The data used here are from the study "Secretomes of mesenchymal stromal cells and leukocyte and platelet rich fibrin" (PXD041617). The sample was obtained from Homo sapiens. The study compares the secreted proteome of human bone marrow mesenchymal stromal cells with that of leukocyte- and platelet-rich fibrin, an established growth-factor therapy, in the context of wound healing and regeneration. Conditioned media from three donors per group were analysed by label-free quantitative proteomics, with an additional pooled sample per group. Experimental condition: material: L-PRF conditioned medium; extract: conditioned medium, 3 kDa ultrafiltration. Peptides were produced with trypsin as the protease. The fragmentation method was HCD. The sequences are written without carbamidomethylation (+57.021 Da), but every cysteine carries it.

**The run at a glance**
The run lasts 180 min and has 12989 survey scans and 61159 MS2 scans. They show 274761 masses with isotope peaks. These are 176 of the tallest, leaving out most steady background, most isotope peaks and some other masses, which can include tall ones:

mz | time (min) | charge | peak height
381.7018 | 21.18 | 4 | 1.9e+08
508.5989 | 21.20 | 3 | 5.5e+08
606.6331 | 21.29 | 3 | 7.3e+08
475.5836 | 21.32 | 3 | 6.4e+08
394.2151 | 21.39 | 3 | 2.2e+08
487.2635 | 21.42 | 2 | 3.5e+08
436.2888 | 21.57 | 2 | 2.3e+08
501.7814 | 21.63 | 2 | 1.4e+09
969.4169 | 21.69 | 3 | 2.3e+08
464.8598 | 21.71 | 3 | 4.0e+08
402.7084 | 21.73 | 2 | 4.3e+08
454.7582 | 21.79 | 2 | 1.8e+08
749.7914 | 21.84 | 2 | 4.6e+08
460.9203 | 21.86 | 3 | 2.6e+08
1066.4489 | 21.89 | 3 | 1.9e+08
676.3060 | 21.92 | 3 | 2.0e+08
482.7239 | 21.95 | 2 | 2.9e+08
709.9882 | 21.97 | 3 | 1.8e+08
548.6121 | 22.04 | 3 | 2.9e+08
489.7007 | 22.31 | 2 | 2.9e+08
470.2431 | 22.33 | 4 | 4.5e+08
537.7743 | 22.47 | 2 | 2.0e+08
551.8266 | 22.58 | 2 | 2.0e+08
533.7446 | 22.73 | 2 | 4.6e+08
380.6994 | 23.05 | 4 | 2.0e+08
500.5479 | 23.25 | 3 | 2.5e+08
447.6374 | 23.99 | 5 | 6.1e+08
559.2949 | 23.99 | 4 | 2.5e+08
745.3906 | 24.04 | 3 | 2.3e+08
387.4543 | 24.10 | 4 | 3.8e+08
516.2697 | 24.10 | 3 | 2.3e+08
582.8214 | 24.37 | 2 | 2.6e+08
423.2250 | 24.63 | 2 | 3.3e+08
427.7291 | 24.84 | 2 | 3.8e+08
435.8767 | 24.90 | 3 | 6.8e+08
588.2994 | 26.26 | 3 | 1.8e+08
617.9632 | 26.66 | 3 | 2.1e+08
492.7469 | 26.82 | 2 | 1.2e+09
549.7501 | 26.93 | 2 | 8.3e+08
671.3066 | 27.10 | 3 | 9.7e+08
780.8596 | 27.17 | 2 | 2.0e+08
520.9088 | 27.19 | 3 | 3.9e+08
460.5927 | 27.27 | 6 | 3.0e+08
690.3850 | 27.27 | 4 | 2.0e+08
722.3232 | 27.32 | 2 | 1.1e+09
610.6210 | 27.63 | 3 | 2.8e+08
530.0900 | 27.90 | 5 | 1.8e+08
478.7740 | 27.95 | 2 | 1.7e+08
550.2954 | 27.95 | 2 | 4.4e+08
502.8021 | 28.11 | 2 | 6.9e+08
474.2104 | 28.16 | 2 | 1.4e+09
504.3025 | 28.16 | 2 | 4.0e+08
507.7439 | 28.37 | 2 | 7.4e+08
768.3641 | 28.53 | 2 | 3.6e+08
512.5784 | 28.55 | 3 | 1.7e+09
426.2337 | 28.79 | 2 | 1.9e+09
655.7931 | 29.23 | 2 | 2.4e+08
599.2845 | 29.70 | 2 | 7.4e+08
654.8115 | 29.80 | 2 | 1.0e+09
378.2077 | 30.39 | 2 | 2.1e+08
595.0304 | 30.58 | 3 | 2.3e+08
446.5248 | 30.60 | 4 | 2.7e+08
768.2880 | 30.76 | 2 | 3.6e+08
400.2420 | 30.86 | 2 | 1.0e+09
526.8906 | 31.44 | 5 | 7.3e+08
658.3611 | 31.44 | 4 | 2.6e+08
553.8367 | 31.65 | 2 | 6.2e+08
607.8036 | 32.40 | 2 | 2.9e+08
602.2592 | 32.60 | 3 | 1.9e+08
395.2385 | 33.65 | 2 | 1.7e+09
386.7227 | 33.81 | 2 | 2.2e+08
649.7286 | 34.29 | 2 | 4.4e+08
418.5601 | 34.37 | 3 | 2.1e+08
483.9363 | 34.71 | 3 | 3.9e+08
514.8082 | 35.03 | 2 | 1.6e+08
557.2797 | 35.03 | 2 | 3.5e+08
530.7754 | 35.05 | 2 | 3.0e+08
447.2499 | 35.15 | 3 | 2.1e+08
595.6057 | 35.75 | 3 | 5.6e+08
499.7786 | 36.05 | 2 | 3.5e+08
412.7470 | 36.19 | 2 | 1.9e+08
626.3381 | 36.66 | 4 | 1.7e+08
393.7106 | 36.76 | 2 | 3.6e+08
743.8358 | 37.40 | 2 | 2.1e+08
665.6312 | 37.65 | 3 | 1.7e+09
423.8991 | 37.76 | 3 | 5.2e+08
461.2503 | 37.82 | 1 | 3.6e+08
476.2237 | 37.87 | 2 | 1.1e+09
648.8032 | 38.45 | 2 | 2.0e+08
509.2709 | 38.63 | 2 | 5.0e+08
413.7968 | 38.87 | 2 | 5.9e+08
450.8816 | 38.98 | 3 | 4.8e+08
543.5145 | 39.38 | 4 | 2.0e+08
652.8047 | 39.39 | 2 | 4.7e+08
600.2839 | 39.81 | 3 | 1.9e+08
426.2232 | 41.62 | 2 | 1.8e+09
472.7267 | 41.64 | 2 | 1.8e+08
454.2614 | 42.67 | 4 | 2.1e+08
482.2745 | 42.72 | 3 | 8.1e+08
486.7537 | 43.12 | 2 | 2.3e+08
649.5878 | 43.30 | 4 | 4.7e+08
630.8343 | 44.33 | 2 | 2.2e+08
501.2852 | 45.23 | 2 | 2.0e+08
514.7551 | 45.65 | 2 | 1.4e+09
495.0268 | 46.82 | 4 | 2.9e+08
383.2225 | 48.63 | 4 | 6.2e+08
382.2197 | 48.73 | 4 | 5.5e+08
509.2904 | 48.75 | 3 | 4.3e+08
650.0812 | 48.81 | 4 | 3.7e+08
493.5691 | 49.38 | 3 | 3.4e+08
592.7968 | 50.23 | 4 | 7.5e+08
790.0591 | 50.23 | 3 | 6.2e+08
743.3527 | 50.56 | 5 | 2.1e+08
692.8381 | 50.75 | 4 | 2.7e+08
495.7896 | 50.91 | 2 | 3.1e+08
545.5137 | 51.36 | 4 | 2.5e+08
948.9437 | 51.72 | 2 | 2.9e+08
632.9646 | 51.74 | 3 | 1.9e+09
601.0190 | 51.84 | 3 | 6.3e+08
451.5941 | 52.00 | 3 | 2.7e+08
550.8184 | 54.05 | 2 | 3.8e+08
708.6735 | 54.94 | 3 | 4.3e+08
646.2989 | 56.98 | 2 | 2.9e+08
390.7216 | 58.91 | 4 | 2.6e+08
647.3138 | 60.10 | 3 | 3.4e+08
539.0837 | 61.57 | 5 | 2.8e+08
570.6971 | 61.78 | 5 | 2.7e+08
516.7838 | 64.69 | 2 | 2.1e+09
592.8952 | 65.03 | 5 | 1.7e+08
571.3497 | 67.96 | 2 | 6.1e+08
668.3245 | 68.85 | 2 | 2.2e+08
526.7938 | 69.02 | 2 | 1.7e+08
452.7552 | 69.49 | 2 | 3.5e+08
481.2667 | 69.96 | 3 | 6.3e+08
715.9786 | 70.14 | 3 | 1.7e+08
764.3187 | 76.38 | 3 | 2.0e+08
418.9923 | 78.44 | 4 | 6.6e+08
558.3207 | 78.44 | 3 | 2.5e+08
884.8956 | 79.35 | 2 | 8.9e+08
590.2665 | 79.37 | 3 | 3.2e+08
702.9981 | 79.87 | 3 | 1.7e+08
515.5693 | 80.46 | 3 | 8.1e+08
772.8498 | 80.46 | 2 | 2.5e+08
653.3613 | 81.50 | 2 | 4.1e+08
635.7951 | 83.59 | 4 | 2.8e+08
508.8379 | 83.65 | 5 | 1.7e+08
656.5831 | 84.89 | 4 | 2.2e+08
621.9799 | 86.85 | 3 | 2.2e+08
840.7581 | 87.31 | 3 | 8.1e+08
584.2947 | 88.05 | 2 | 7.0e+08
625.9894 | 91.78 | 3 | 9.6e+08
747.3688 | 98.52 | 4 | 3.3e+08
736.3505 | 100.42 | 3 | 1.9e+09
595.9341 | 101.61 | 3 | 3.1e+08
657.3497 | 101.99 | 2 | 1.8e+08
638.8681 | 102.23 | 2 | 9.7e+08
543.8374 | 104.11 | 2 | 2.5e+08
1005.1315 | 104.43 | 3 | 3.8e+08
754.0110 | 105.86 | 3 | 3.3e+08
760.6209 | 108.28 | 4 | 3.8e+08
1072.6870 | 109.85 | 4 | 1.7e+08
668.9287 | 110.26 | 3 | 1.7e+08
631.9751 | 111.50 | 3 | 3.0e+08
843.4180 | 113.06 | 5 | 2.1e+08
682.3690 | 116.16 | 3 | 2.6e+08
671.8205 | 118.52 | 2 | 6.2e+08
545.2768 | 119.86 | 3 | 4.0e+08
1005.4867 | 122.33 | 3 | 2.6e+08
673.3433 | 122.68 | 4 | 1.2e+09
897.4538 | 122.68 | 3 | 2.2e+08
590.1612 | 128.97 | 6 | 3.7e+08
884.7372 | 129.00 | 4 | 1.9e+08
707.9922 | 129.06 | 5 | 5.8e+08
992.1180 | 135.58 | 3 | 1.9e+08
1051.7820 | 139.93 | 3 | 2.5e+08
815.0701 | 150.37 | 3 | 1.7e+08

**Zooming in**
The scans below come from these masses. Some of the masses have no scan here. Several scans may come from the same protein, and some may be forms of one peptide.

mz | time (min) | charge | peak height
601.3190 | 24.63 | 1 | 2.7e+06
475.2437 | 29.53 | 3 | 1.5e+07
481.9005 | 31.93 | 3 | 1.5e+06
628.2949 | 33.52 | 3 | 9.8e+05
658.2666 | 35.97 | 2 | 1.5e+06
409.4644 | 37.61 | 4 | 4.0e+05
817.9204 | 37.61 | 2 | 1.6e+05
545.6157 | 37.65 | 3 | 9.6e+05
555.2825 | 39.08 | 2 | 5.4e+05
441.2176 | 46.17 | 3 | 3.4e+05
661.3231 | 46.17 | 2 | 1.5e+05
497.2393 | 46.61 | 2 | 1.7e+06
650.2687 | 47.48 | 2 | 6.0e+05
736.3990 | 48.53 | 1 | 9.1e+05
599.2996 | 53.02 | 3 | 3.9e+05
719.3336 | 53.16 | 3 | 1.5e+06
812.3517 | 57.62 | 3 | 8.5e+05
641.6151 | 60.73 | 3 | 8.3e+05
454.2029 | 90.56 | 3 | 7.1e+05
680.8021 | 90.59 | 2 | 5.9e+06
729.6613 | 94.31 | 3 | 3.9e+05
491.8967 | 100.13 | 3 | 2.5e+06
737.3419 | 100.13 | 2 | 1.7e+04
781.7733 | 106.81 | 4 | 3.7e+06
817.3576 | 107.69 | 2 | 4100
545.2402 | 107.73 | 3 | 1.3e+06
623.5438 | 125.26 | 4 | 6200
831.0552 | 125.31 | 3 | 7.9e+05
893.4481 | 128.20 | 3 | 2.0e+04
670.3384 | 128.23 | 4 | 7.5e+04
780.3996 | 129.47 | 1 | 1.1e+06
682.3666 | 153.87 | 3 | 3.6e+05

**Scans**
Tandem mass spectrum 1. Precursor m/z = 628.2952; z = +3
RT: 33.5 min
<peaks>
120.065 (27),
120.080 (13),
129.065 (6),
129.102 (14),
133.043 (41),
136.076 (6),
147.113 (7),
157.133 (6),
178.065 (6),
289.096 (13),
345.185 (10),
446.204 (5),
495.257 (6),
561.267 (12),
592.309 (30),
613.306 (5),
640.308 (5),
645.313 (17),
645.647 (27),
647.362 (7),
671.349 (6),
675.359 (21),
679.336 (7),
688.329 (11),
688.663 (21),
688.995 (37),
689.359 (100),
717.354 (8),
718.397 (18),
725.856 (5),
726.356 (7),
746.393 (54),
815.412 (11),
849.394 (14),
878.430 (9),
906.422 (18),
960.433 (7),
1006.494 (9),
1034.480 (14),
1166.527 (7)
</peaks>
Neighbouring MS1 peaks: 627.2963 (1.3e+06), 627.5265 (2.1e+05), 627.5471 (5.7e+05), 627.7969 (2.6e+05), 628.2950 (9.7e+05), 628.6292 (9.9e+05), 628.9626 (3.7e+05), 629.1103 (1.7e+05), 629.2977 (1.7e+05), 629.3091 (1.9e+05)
First choice: NLRGSFACQCPPGYQK, 0.99
Source protein: EGF-containing fibulin-like extracellular matrix protein 1 (EFEMP1, Q12805)
Peak assignments: 120.080 (imm F), 129.102 (y1-H2O), 133.043 (imm C(cam)), 136.076 (imm Y), 147.113 (y1), 289.096 (internal CQ), 345.185 (y6 2+), 446.204 (internal PGYQ), 495.257 (y4), 592.309 (y5), 647.362 (a6), 675.359 (b6), 689.359 (y6), 718.397 (a7), 746.393 (b7), 849.394 (y7), 878.430 (a8), 906.422 (b8), 960.433 (y8-NH3), 1006.494 (a9), 1034.480 (b9)

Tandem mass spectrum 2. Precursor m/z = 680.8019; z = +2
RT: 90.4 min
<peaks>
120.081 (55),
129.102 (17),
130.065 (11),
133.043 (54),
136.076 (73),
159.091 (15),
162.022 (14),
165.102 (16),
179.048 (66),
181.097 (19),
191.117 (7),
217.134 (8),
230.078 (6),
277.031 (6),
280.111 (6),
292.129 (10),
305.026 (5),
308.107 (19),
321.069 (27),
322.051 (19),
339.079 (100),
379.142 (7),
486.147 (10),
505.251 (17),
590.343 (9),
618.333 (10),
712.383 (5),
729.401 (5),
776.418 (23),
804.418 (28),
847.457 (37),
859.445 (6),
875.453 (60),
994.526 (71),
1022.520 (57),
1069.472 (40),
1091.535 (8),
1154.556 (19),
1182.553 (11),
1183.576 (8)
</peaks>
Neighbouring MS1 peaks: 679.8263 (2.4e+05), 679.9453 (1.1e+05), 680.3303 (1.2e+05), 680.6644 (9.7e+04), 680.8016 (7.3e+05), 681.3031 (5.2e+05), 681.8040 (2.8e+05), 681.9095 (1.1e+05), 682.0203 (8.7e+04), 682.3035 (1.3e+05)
First choice: YQGRLWAFCC, 0.99
Source protein: Neutrophil defensin 3 (DEFA3, P59666) (or a close relative)
Peak assignments: 120.081 (imm F), 133.043 (imm C(cam)), 136.076 (imm Y), 159.091 (imm W), 179.048 (y1), 280.111 (internal FC-CO), 292.129 (b2), 308.107 (internal FC), 321.069 (y2-H2O), 339.079 (y2), 379.142 (internal AFC), 486.147 (y3), 505.251 (b4), 590.343 (a5), 618.333 (b5), 776.418 (a6), 804.418 (b6), 847.457 (a7), 875.453 (b7), 994.526 (a8), 1022.520 (b8), 1069.472 (y8), 1154.556 (a9), 1182.553 (b9)

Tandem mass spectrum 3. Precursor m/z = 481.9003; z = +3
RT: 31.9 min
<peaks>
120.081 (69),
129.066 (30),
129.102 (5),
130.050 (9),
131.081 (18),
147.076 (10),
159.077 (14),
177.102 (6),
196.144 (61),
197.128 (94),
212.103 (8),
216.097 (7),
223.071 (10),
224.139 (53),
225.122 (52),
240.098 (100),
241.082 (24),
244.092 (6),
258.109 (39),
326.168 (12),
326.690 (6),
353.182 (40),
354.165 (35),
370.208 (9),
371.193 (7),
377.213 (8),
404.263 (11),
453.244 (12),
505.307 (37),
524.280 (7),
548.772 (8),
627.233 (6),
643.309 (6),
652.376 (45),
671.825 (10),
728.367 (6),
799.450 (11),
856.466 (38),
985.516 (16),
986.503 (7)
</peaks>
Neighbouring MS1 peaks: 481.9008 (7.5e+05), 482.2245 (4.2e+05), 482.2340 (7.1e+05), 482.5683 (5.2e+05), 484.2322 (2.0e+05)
First choice: TGGNEEGFFTTRK, 0.99
Source protein: Isoform C of Fibulin-1 (FBLN1, P23142-4)
Peak assignments: 120.081 (imm F), 129.102 (y1-H2O), 131.081 (a2), 159.077 (b2), 216.097 (b3), 326.690 (y5 2+), 404.263 (y3), 505.307 (y4), 548.772 (y9-H2O 2+), 627.233 (b7-H2O), 643.309 (y11 2+), 652.376 (y5), 671.825 (y12 2+), 799.450 (y6), 856.466 (y7), 985.516 (y8)

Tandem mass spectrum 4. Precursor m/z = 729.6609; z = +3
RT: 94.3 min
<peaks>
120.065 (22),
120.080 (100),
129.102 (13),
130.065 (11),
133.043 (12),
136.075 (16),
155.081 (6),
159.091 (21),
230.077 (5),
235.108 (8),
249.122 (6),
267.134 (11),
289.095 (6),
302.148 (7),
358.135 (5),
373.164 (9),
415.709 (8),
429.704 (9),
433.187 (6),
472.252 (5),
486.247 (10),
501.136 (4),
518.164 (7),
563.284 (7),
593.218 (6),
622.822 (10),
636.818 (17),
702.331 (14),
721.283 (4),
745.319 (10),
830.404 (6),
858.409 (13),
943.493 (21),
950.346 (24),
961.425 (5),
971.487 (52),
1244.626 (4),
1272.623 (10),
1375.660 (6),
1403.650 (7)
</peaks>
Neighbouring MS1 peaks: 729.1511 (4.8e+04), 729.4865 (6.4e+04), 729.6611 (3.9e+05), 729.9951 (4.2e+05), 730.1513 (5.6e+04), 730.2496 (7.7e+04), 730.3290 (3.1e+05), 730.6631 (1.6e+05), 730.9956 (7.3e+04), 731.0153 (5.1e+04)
First choice: GSCFHRIIPGFMCQGGDFT, 0.90
Source protein: Peptidyl-prolyl cis-trans isomerase A (PPIA, P62937) (or a close relative)
Peak assignments: 120.065 (y1), 120.080 (imm F), 133.043 (imm C(cam)), 155.081 (internal PG), 230.077 (internal GGD), 249.122 (y2-H2O), 267.134 (y2), 289.095 (internal CQ), 302.148 (internal PGF), 358.135 (internal QGGD), 373.164 (b6 2+), 429.704 (b7 2+), 433.187 (internal PGFM), 486.247 (b8 2+), 563.284 (b10 2+), 593.218 (internal PGFMC), 636.818 (b11 2+), 702.331 (b12 2+), 721.283 (internal PGFMCQ), 745.319 (b6), 830.404 (a7), 858.409 (b7), 943.493 (a8), 971.487 (b8), 1244.626 (a11), 1272.623 (b11), 1403.650 (b12)

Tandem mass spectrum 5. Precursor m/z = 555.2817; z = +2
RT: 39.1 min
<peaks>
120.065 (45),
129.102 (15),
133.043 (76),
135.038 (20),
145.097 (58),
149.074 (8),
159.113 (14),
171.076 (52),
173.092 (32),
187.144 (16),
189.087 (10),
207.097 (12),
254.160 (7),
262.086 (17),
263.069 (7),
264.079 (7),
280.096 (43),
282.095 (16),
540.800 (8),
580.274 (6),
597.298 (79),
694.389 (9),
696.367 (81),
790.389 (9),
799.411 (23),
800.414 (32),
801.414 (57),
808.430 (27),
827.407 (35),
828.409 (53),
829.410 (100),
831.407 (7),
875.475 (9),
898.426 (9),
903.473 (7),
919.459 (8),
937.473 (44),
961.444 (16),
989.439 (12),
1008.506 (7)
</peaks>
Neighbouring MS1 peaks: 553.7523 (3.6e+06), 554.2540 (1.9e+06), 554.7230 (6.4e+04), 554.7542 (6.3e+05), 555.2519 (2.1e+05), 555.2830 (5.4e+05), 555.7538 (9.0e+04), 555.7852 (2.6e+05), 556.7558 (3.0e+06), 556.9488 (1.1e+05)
First choice: TAENFRALST, 0.99
Source protein: Peptidyl-prolyl cis-trans isomerase A (PPIA, P62937) (or a close relative)
Peak assignments: 120.065 (y1), 145.097 (a2), 173.092 (b2), 189.087 (y2-H2O), 207.097 (y2), 694.389 (y6), 790.389 (b7), 808.430 (y7), 875.475 (a8), 903.473 (b8), 919.459 (y8-H2O), 937.473 (y8), 1008.506 (y9)

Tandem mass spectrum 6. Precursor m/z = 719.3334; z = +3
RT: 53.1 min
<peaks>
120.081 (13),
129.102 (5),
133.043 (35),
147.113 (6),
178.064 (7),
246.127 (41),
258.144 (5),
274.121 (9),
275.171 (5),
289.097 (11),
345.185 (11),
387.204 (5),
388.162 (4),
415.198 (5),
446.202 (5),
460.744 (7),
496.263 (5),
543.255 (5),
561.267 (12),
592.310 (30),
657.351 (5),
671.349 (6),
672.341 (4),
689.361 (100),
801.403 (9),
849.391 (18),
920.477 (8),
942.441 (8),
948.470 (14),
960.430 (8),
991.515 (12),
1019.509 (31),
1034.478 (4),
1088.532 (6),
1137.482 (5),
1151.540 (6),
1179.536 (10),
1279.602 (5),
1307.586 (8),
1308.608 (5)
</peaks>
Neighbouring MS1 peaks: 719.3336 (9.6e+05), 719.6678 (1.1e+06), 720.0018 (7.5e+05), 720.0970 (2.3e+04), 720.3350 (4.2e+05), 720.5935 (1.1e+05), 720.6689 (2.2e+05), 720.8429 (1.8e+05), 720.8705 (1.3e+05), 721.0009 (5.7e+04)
Relative to scan 1, the neutral mass is about 273.11 Da heavier. The peaks in common include that scan's y1, y5, y6, y6 2+ and y7. Moved by the same mass: that scan's b6 to 948.470 (b8 here), b7 to 1019.509 (b9 here), b8 to 1179.536 (b10 here), b9 to 1307.586 (b11 here).
First choice: CINLRGSFACQCPPGYQK, 0.99
Source protein: EGF-containing fibulin-like extracellular matrix protein 1 (EFEMP1, Q12805)
Peak assignments: 120.081 (imm F), 129.102 (y1-H2O), 133.043 (a1), 147.113 (y1), 246.127 (a2), 258.144 (y2-NH3), 274.121 (b2), 275.171 (y2), 289.097 (internal CQ), 345.185 (y6 2+), 388.162 (b3), 415.198 (internal PPGY), 446.202 (internal PGYQ), 543.255 (internal PPGYQ), 592.310 (y5), 657.351 (b5), 672.341 (y6-NH3), 689.361 (y6), 801.403 (b7), 849.391 (y7), 920.477 (a8), 948.470 (b8), 960.430 (y8-NH3), 991.515 (a9), 1019.509 (b9), 1137.482 (y9), 1151.540 (a10), 1179.536 (b10), 1279.602 (a11), 1307.586 (b11)

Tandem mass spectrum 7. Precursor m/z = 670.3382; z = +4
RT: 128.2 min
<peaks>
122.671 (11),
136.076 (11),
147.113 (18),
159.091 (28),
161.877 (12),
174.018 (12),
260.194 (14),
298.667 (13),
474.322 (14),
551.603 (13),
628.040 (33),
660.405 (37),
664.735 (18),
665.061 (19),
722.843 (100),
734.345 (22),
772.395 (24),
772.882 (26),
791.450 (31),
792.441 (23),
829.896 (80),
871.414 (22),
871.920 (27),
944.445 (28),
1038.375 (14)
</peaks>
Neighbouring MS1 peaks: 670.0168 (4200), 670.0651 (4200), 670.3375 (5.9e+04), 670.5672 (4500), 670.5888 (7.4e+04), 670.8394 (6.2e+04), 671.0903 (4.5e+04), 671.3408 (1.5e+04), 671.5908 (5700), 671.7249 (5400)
First choice: YRLADDLYRYDVDTQMWTILK, 0.90
Source protein: Attractin (ATRN, O75882)
Peak assignments: 136.076 (imm Y), 147.113 (y1), 159.091 (imm W), 260.194 (y2), 474.322 (y4), 660.405 (y5), 722.843 (b11 2+), 734.345 (b6), 772.395 (b12 2+), 791.450 (y6), 829.896 (b13 2+), 871.414 (b14-H2O 2+), 871.920 (b14-NH3 2+), 944.445 (b15 2+)

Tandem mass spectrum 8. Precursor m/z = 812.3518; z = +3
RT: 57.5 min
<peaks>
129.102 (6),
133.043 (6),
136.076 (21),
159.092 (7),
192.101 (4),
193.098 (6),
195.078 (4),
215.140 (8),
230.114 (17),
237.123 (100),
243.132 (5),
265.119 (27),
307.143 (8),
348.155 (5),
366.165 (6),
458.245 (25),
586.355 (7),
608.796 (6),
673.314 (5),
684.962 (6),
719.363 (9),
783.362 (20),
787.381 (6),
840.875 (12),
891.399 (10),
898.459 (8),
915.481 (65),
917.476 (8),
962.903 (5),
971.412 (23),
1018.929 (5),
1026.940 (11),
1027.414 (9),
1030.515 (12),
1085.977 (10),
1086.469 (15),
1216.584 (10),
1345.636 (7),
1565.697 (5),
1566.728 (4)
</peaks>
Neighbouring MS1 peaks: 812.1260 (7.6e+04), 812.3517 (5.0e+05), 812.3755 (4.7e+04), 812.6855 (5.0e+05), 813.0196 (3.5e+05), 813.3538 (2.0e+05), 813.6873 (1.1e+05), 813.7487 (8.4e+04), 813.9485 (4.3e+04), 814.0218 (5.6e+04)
First choice: TYTQCTDGYEWDPVRQQCK, 0.99
Source protein: EGF-containing fibulin-like extracellular matrix protein 1 (EFEMP1, Q12805)
Peak assignments: 129.102 (y1-H2O), 133.043 (imm C(cam)), 136.076 (imm Y), 159.092 (imm W), 230.114 (internal TQ), 237.123 (a2), 265.119 (b2), 307.143 (y2), 348.155 (b3-H2O), 366.165 (b3), 458.245 (y7 2+), 608.796 (y9 2+), 673.314 (y10 2+), 719.363 (y5), 783.362 (y12 2+), 840.875 (y13 2+), 891.399 (y14 2+), 898.459 (y7-NH3), 915.481 (y7), 962.903 (y15-NH3 2+), 971.412 (y15 2+), 1026.940 (y16-NH3 2+), 1030.515 (y8), 1085.977 (y17 2+), 1086.469 (y17 2+ isotope), 1216.584 (y9), 1345.636 (y10), 1565.697 (y12)

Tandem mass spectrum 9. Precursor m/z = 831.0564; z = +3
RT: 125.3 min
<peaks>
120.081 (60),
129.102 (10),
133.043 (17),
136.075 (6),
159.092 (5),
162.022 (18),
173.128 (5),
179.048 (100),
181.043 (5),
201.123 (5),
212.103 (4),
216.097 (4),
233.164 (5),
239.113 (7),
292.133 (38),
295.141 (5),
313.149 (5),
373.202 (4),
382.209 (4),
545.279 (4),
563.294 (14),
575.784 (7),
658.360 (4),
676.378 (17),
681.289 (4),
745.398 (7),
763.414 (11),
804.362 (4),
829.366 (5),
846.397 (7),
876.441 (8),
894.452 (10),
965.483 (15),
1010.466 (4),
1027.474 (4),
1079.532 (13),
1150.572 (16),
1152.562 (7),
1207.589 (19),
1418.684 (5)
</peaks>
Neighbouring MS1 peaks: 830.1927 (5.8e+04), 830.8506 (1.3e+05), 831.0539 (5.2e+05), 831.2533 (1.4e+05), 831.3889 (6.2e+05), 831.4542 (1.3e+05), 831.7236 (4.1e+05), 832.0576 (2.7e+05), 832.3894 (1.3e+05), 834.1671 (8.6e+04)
First choice: HTGPGILSMANAGPNTNGSQFFIC, 0.99
Source protein: Peptidyl-prolyl cis-trans isomerase A (PPIA, P62937)
Peak assignments: 120.081 (imm F), 133.043 (imm C(cam)), 173.128 (internal LS-CO), 179.048 (y1), 201.123 (internal LS), 212.103 (internal PN), 216.097 (internal NT), 239.113 (b2), 292.133 (y2), 295.141 (internal PNT-H2O), 313.149 (internal PNT), 373.202 (b8-H2O 2+), 382.209 (b8 2+), 545.279 (b6-H2O), 563.294 (b6), 575.784 (b12 2+), 676.378 (b7), 745.398 (b8-H2O), 763.414 (b8), 876.441 (b9-H2O), 894.452 (b9), 965.483 (b10), 1079.532 (b11), 1150.572 (b12), 1207.589 (b13), 1418.684 (b15)

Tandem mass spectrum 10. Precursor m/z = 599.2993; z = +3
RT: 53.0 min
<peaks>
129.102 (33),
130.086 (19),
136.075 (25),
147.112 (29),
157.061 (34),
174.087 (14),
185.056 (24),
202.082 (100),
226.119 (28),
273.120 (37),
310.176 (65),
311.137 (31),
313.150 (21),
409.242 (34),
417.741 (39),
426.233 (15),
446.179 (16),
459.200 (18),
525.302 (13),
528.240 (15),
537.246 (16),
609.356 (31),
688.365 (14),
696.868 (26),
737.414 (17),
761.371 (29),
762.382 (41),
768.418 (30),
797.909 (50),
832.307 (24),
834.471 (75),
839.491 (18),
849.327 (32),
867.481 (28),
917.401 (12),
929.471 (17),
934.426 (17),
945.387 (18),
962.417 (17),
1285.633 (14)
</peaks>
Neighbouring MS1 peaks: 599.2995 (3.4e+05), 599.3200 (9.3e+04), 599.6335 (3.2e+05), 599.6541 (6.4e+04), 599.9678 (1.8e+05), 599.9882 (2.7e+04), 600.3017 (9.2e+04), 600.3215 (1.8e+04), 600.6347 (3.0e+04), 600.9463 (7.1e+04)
First choice: SNAMCRELPQSIVYK, 0.99
Source protein: EGF-containing fibulin-like extracellular matrix protein 1 (EFEMP1, Q12805)
Peak assignments: 129.102 (y1-H2O), 130.086 (y1-NH3), 136.075 (imm Y), 147.112 (y1), 174.087 (a2), 185.056 (b2-NH3), 202.082 (b2), 226.119 (internal PQ), 273.120 (b3), 310.176 (y2), 313.150 (internal PQS), 409.242 (y3), 417.741 (y7 2+), 426.233 (internal LPQS), 446.179 (internal CRE), 525.302 (internal PQSIV), 609.356 (y5), 688.365 (y11-NH3 2+), 696.868 (y11 2+), 737.414 (y6), 762.382 (y12 2+), 797.909 (y13 2+), 832.307 (b7-NH3), 834.471 (y7), 849.327 (b7), 934.426 (a8), 945.387 (b8-NH3), 962.417 (b8)

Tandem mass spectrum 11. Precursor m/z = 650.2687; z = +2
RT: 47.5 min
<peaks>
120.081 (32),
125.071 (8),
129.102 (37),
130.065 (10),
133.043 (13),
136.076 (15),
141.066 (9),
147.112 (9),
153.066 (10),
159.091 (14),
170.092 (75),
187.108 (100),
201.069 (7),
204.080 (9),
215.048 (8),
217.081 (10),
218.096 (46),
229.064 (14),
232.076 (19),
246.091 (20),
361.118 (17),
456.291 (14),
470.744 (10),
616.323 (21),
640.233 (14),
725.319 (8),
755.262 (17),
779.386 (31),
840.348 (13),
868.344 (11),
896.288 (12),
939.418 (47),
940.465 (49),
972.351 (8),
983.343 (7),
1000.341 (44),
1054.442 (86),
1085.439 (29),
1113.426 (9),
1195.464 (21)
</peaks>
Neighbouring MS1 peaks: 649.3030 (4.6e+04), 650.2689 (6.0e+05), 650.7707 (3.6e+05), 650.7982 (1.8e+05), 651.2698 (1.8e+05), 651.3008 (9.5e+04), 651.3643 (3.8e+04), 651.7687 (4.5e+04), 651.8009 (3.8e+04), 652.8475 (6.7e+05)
First choice: NMDCYCRIPA, 0.99
Source protein: Neutrophil defensin 3 (DEFA3, P59666)
Peak assignments: 133.043 (imm C(cam)), 136.076 (imm Y), 187.108 (y2), 218.096 (a2), 229.064 (b2-NH3), 246.091 (b2), 361.118 (b3), 456.291 (y4), 616.323 (y5), 640.233 (internal CYCR), 779.386 (y6), 939.418 (y7), 972.351 (a7), 1000.341 (b7), 1054.442 (y8), 1085.439 (a8), 1113.426 (b8)

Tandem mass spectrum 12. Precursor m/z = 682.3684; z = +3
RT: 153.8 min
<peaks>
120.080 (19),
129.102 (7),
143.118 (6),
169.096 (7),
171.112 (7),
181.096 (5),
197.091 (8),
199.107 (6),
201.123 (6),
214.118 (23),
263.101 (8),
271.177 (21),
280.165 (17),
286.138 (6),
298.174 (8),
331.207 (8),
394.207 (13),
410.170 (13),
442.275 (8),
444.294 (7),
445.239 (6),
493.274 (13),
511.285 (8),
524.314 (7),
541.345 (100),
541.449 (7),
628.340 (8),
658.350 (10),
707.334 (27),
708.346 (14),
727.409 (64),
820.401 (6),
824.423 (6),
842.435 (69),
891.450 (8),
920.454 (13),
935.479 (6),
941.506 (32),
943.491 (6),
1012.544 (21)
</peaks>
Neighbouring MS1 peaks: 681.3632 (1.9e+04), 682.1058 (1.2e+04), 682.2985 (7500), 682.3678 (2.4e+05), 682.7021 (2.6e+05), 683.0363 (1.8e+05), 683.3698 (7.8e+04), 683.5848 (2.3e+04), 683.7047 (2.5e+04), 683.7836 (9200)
First choice: VNPTVFFDIAVDGEPLGRV, 0.90
Source protein: Peptidyl-prolyl cis-trans isomerase A (PPIA, P62937)
Peak assignments: 120.080 (imm F), 143.118 (internal AV-CO), 171.112 (internal AV), 181.096 (internal PT-H2O), 197.091 (b2-NH3), 199.107 (internal PT), 201.123 (internal TV), 214.118 (b2), 263.101 (internal FD), 271.177 (y5 2+), 280.165 (internal PTV-H2O), 286.138 (internal AVD), 298.174 (internal PTV), 331.207 (y3), 394.207 (b4-H2O), 410.170 (internal FFD), 444.294 (y4), 493.274 (b5-H2O), 511.285 (b5), 524.314 (y5-NH3), 541.345 (y5), 658.350 (b6), 707.334 (internal PTVFFD), 727.409 (y7), 824.423 (y8-H2O), 842.435 (y8), 920.454 (b8), 941.506 (y9), 1012.544 (y10)

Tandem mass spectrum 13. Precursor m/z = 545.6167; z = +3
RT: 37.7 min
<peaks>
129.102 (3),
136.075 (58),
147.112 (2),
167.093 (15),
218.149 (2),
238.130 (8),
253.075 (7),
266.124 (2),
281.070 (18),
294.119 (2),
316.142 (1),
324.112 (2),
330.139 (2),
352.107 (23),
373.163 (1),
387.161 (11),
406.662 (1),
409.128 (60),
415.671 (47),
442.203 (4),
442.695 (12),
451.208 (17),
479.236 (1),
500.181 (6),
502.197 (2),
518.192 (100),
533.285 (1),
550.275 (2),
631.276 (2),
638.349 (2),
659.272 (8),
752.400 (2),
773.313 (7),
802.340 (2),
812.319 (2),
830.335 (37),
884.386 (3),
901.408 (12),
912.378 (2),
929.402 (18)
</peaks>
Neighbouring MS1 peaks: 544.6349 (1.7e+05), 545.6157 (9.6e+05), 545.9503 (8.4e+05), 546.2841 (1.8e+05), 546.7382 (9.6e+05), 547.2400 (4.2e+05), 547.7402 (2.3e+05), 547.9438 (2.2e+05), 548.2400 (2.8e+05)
First choice: MDLSRHGTVSSFVAK, 0.90
Source protein: Isoform C of Fibulin-1 (FBLN1, P23142-4)
Peak assignments: 129.102 (y1-H2O), 147.112 (y1), 218.149 (y2), 638.349 (y6), 752.400 (y14 2+)

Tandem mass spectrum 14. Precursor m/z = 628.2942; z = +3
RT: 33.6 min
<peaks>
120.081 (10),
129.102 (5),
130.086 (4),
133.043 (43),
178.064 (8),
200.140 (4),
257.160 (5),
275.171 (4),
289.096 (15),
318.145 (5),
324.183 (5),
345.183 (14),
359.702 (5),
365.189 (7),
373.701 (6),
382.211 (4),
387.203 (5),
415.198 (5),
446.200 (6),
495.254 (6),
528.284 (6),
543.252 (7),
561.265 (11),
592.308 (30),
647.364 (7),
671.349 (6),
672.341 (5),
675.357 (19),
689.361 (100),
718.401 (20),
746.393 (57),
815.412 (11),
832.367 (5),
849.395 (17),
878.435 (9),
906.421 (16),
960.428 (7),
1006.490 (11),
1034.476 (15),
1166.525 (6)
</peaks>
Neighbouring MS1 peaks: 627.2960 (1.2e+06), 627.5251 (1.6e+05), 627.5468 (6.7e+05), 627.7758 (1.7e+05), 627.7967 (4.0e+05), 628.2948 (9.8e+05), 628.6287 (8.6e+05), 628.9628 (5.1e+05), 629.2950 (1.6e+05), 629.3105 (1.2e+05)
The same precursor as scan 1 and at about the same time. Shared peaks include that scan's b7, b8, b9, y4, y5, y6, y6 2+ and y7.
First choice: NLRGSFACQCPPGYQK, 0.99
Source protein: EGF-containing fibulin-like extracellular matrix protein 1 (EFEMP1, Q12805)
Peak assignments: 120.081 (imm F), 129.102 (y1-H2O), 130.086 (y1-NH3), 133.043 (imm C(cam)), 200.140 (a2), 257.160 (y2-H2O), 275.171 (y2), 289.096 (internal CQ), 318.145 (internal PGY), 345.183 (y6 2+), 365.189 (b7-NH3 2+), 373.701 (b7 2+), 415.198 (internal PPGY), 446.200 (internal PGYQ), 495.254 (y4), 528.284 (b5), 543.252 (internal PPGYQ), 592.308 (y5), 647.364 (a6), 672.341 (y6-NH3), 675.357 (b6), 689.361 (y6), 718.401 (a7), 746.393 (b7), 832.367 (y7-NH3), 849.395 (y7), 906.421 (b8), 960.428 (y8-NH3), 1006.490 (a9), 1034.476 (b9)

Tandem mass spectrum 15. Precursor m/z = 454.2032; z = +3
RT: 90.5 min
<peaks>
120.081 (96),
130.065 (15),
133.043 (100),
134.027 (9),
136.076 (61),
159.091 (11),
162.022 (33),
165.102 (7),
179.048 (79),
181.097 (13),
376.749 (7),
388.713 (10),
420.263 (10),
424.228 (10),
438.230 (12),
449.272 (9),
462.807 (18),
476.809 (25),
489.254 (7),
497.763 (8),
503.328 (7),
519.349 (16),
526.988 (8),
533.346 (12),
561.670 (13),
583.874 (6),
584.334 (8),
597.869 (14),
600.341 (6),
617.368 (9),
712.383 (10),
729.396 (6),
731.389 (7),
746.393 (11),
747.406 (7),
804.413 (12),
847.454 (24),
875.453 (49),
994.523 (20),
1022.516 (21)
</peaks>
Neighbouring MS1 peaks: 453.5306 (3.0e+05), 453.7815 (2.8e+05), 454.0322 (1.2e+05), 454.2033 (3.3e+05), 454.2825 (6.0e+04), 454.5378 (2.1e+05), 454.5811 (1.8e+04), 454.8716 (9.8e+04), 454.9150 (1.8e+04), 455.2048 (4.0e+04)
Same neutral mass as scan 2, at another charge and at about the same time. The peaks in common include that scan's b6, b7, b8 and y1.
First choice: YQGRLWAFCC, 0.75; alternatively other, 0.25
Source protein: Neutrophil defensin 3 (DEFA3, P59666) (or a close relative), if the peptide is right
Peak assignments: 120.081 (imm F), 133.043 (imm C(cam)), 136.076 (imm Y), 159.091 (imm W), 179.048 (y1), 438.230 (b7 2+), 804.413 (b6), 847.454 (a7), 875.453 (b7), 994.523 (a8), 1022.516 (b8)

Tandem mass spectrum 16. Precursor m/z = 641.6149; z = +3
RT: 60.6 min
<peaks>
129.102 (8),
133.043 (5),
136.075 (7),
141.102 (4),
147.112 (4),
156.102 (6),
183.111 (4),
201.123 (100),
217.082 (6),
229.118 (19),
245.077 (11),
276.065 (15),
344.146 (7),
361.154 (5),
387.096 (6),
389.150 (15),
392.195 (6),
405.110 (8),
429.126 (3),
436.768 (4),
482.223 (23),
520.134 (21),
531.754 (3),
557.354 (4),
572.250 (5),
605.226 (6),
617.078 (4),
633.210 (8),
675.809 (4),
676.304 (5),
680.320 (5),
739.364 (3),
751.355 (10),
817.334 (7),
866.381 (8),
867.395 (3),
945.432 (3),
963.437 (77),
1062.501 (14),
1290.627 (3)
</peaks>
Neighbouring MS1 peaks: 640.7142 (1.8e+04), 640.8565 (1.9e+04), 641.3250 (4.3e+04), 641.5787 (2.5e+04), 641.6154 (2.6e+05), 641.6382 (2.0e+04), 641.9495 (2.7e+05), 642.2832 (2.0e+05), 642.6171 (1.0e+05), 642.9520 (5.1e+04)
First choice: DIDECDIVPDACKGGMK, 0.99
Source protein: EGF-containing fibulin-like extracellular matrix protein 1 (EFEMP1, Q12805)
Peak assignments: 129.102 (y1-H2O), 133.043 (imm C(cam)), 147.112 (y1), 201.123 (a2), 217.082 (internal DE-CO), 229.118 (b2), 245.077 (internal DE), 276.065 (internal CD), 344.146 (b3), 387.096 (internal DEC-H2O), 389.150 (internal CDI), 392.195 (y4), 405.110 (internal DEC), 482.223 (y9 2+), 520.134 (internal DECD), 531.754 (y10 2+), 572.250 (internal PDACK), 605.226 (a5), 633.210 (b5), 680.320 (y6), 751.355 (y7), 866.381 (y8), 945.432 (y9-H2O), 963.437 (y9), 1062.501 (y10), 1290.627 (y12)

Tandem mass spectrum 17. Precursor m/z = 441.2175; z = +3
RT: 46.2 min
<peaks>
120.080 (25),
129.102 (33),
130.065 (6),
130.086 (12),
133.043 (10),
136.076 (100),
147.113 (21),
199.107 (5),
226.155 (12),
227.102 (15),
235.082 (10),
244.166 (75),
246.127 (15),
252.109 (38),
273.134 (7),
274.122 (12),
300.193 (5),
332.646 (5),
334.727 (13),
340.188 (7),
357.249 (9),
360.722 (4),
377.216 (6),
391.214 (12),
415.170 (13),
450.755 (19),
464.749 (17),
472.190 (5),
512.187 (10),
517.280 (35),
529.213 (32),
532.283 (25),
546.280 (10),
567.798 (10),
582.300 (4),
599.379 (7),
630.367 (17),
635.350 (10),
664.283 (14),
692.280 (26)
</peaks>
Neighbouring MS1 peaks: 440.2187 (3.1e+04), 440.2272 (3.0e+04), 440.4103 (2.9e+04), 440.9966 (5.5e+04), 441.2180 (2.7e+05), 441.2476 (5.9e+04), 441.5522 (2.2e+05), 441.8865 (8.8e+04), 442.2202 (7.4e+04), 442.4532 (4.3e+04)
First choice: NHYGGYLCLPK, 0.99
Source protein: EGF-containing fibulin-like extracellular matrix protein 1 (EFEMP1, Q12805)
Peak assignments: 129.102 (y1-H2O), 130.086 (y1-NH3), 133.043 (imm C(cam)), 136.076 (imm Y), 147.113 (y1), 226.155 (y2-H2O), 235.082 (b2-NH3), 244.166 (y2), 246.127 (internal LC-CO), 252.109 (b2), 274.122 (internal LC), 357.249 (y3), 415.170 (b3), 472.190 (b4), 512.187 (b5-NH3), 517.280 (y4), 529.213 (b5), 630.367 (y5), 664.283 (a6), 692.280 (b6)

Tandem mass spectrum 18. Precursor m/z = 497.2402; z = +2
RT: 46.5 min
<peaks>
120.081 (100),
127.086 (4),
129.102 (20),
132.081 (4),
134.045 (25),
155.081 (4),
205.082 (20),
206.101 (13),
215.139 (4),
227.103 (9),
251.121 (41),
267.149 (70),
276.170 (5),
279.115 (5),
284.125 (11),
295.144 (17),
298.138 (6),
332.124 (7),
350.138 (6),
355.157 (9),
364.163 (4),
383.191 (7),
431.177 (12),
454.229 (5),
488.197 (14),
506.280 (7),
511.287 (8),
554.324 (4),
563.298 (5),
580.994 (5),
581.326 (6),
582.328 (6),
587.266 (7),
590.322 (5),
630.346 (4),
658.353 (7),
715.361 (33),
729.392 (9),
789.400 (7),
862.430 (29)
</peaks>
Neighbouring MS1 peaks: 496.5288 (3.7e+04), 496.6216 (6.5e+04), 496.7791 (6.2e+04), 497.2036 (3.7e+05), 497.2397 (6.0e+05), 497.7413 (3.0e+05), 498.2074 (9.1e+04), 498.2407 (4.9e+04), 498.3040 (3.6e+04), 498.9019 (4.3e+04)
First choice: KGVEFPMAD, 0.60; alternatively other, 0.40
Source protein: TOM1-like protein 2 (TOM1L2, Q6ZVM7), if the peptide is right
Peak assignments: 120.081 (imm F), 134.045 (y1), 205.082 (y2), 658.353 (b6), 789.400 (b7)

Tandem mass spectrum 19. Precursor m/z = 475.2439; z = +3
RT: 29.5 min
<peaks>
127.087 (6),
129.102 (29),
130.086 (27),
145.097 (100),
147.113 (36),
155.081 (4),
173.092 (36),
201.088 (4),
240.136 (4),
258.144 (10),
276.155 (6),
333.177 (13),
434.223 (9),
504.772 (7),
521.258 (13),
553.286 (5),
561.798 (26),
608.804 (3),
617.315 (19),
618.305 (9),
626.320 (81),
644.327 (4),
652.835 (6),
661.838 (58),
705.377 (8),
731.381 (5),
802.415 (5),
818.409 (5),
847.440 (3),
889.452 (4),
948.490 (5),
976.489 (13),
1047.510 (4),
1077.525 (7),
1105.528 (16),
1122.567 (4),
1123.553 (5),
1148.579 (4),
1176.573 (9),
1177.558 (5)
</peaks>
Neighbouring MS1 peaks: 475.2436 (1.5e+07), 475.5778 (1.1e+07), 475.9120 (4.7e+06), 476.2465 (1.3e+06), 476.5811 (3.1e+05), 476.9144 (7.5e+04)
Against scan 5, this peptide measures about 314.16 Da heavier. The peaks in common include scan 5's b2. Moved by the same mass: scan 5's y1 to 434.223 (y4 here), y2 to 521.258 (y5 here).
First choice: TAENFRALSTGEK, 0.99
Source protein: Peptidyl-prolyl cis-trans isomerase A (PPIA, P62937) (or a close relative)
Peak assignments: 129.102 (y1-H2O), 130.086 (y1-NH3), 145.097 (a2), 147.113 (y1), 155.081 (b2-H2O), 173.092 (b2), 201.088 (internal AE), 258.144 (y2-H2O), 276.155 (y2), 333.177 (y3), 434.223 (y4), 504.772 (y9 2+), 521.258 (y5), 553.286 (y10-NH3 2+), 561.798 (y10 2+), 617.315 (y6-NH3), 626.320 (y11 2+), 652.835 (y12-H2O 2+), 661.838 (y12 2+), 705.377 (y7), 1148.579 (b11)

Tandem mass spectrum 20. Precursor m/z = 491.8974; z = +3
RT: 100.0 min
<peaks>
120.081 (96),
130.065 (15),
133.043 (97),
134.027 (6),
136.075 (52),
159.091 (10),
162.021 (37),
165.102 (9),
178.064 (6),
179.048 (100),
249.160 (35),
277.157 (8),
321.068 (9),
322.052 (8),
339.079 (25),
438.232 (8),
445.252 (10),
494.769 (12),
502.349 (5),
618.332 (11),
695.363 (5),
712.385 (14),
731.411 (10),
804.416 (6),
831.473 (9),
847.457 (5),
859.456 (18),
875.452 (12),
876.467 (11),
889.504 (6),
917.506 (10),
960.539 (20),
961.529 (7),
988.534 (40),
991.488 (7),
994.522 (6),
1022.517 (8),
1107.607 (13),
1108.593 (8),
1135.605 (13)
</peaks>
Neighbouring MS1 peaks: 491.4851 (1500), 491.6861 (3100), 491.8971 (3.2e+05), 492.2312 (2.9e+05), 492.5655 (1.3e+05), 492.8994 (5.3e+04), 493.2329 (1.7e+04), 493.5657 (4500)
Against scan 2, this peptide measures about 113.08 Da heavier. Recurring here: scan 2's y1 and y2. Moved by the same mass: scan 2's b4 to 618.332 (b5 here), b5 to 731.411 (b6 here), b6 to 917.506 (b7 here), b7 to 988.534 (b8 here), b8 to 1135.605 (b9 here).
First choice: IYQGRLWAFCC, 0.99
Source protein: Neutrophil defensin 3 (DEFA3, P59666) (or a close relative)
Peak assignments: 120.081 (imm F), 133.043 (imm C(cam)), 136.075 (imm Y), 159.091 (imm W), 179.048 (y1), 249.160 (a2), 277.157 (b2), 321.068 (y2-H2O), 339.079 (y2), 494.769 (b8 2+), 618.332 (b5), 731.411 (b6), 889.504 (a7), 917.506 (b7), 960.539 (a8), 988.534 (b8), 1107.607 (a9), 1135.605 (b9)

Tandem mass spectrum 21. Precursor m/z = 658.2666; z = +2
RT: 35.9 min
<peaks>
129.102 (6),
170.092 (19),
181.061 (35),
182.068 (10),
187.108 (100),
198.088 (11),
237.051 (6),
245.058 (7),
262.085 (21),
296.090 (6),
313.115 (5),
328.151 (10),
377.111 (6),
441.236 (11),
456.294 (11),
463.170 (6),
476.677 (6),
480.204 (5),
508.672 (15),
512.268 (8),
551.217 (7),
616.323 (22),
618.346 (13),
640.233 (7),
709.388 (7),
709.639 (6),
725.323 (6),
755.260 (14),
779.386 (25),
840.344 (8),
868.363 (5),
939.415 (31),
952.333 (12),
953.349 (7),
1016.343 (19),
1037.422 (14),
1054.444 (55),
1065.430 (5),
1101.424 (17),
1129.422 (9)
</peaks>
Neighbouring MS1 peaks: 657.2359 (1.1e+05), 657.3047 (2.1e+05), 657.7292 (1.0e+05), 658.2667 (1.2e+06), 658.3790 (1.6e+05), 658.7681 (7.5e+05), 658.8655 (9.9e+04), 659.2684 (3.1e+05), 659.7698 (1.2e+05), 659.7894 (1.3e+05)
Against scan 11, this peptide measures about 16.00 Da heavier. The peaks in common include scan 11's y2, y4, y5, y6, y7 and y8. Moved by the same mass: scan 11's b2 to 262.085, b3 to 377.111, b7 to 1016.343, b8 to 1129.422.
First choice: NM(ox)DCYCRIPA, 0.99
Source protein: Neutrophil defensin 3 (DEFA3, P59666)
Peak assignments: 187.108 (y2), 198.088 (b2-CH4SO), 245.058 (b2-NH3), 262.085 (b2), 313.115 (b3-CH4SO), 377.111 (b3), 456.294 (y4), 480.204 (internal YCR), 508.672 (b7 2+), 616.323 (y5), 640.233 (internal CYCR), 779.386 (y6), 939.415 (y7), 952.333 (b7-CH4SO), 1016.343 (b7), 1037.422 (y8-NH3), 1054.444 (y8), 1065.430 (b8-CH4SO), 1101.424 (a8), 1129.422 (b8)

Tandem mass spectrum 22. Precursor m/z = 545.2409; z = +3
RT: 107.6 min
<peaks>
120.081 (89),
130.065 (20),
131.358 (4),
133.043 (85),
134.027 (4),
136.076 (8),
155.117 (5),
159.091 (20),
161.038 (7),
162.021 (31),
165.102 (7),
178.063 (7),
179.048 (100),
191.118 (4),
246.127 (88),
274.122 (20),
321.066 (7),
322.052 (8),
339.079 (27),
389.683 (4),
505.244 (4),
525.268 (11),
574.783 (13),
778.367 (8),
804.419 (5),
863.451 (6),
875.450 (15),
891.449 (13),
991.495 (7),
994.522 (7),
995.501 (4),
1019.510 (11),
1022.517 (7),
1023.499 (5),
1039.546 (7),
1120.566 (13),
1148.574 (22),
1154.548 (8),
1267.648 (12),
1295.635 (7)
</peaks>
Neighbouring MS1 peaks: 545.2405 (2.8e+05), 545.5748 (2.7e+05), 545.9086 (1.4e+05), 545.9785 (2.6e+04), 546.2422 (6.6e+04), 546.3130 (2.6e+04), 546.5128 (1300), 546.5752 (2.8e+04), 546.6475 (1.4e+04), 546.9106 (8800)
Compared with scan 20, this peptide measures about 160.03 Da heavier. Shared peaks include scan 20's y1 and y2. Moved by the same mass, divided by the ion's charge: scan 20's b5 to 778.367 (b6 here), b6 to 891.449 (b7 here), b8 to 1148.574 (b9 here), b8 2+ to 574.783 (b9 2+ here), b9 to 1295.635 (b10 here).
First choice: CIYQGRLWAFCC, 0.99
Source protein: Neutrophil defensin 3 (DEFA3, P59666) (or a close relative)
Peak assignments: 120.081 (imm F), 133.043 (a1), 136.076 (imm Y), 159.091 (imm W), 161.038 (y1-H2O), 179.048 (y1), 246.127 (a2), 274.122 (b2), 321.066 (y2-H2O), 339.079 (y2), 389.683 (b6 2+), 574.783 (b9 2+), 778.367 (b6), 863.451 (a7), 891.449 (b7), 1120.566 (a9), 1148.574 (b9), 1267.648 (a10), 1295.635 (b10)

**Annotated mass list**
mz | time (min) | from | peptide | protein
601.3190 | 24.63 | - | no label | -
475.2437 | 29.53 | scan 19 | TAENFRALSTGEK | PPIA (or a close relative)
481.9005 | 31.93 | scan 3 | TGGNEEGFFTTRK | FBLN1
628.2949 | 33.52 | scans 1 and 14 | NLRGSFACQCPPGYQK | EFEMP1
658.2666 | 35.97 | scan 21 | NM(ox)DCYCRIPA | DEFA3
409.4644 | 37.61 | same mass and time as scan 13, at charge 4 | MDLSRHGTVSSFVAK | FBLN1
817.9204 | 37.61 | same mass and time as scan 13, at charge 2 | MDLSRHGTVSSFVAK | FBLN1
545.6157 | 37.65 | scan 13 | MDLSRHGTVSSFVAK | FBLN1
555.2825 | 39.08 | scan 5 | TAENFRALST | PPIA (or a close relative)
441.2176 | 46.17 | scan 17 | NHYGGYLCLPK | EFEMP1
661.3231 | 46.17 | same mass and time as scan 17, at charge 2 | NHYGGYLCLPK | EFEMP1
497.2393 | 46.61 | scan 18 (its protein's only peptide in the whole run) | KGVEFPMAD (uncertain) | TOM1L2, if the peptide is right (rests on one peptide)
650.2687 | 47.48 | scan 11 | NMDCYCRIPA | DEFA3
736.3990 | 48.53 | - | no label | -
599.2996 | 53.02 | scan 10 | SNAMCRELPQSIVYK | EFEMP1
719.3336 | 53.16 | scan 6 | CINLRGSFACQCPPGYQK | EFEMP1
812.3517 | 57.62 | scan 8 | TYTQCTDGYEWDPVRQQCK | EFEMP1
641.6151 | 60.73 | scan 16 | DIDECDIVPDACKGGMK | EFEMP1
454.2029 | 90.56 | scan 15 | YQGRLWAFCC (uncertain) | DEFA3 (or a close relative), if the peptide is right
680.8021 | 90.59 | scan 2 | YQGRLWAFCC | DEFA3 (or a close relative)
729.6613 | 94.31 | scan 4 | GSCFHRIIPGFMCQGGDFT | PPIA (or a close relative)
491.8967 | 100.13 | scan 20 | IYQGRLWAFCC | DEFA3 (or a close relative)
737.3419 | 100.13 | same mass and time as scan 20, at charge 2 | IYQGRLWAFCC | DEFA3 (or a close relative)
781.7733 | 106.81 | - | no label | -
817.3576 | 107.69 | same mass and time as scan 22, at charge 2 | CIYQGRLWAFCC | DEFA3 (or a close relative)
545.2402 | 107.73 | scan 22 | CIYQGRLWAFCC | DEFA3 (or a close relative)
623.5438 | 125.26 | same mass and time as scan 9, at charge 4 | HTGPGILSMANAGPNTNGSQFFIC | PPIA
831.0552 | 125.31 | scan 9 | HTGPGILSMANAGPNTNGSQFFIC | PPIA
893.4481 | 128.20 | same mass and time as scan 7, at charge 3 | YRLADDLYRYDVDTQMWTILK | ATRN
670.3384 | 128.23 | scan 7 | YRLADDLYRYDVDTQMWTILK | ATRN
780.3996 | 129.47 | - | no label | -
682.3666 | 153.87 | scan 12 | VNPTVFFDIAVDGEPLGRV | PPIA

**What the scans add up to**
- Scans 1, 6, 8, 10, 14, 16 and 17: 6 peptides of EGF-containing fibulin-like extracellular matrix protein 1 (EFEMP1, Q12805). These scans cover residues 25-60, 63-73, 190-207 and 382-396 of its 493 residues.
- Scans 2, 11, 20, 21 and 22: 4 peptides of Neutrophil defensin 3 (DEFA3, P59666). These scans cover residues 63-72 and 83-94 of its 94 residues. 3 of the peptides could also come from a close relative. Scan 15 may belong here too.
- Scans 3 and 13: 2 peptides of Isoform C of Fibulin-1 (FBLN1, P23142-4). These scans cover residues 622-634 and 660-674 of its 683 residues.
- Scans 4, 5, 9, 12 and 19: 5 peptides of Peptidyl-prolyl cis-trans isomerase A (PPIA, P62937). These scans cover residues 2-20, 32-44, 50-68 and 92-115 of its 165 residues. 3 of the peptides could also come from a close relative.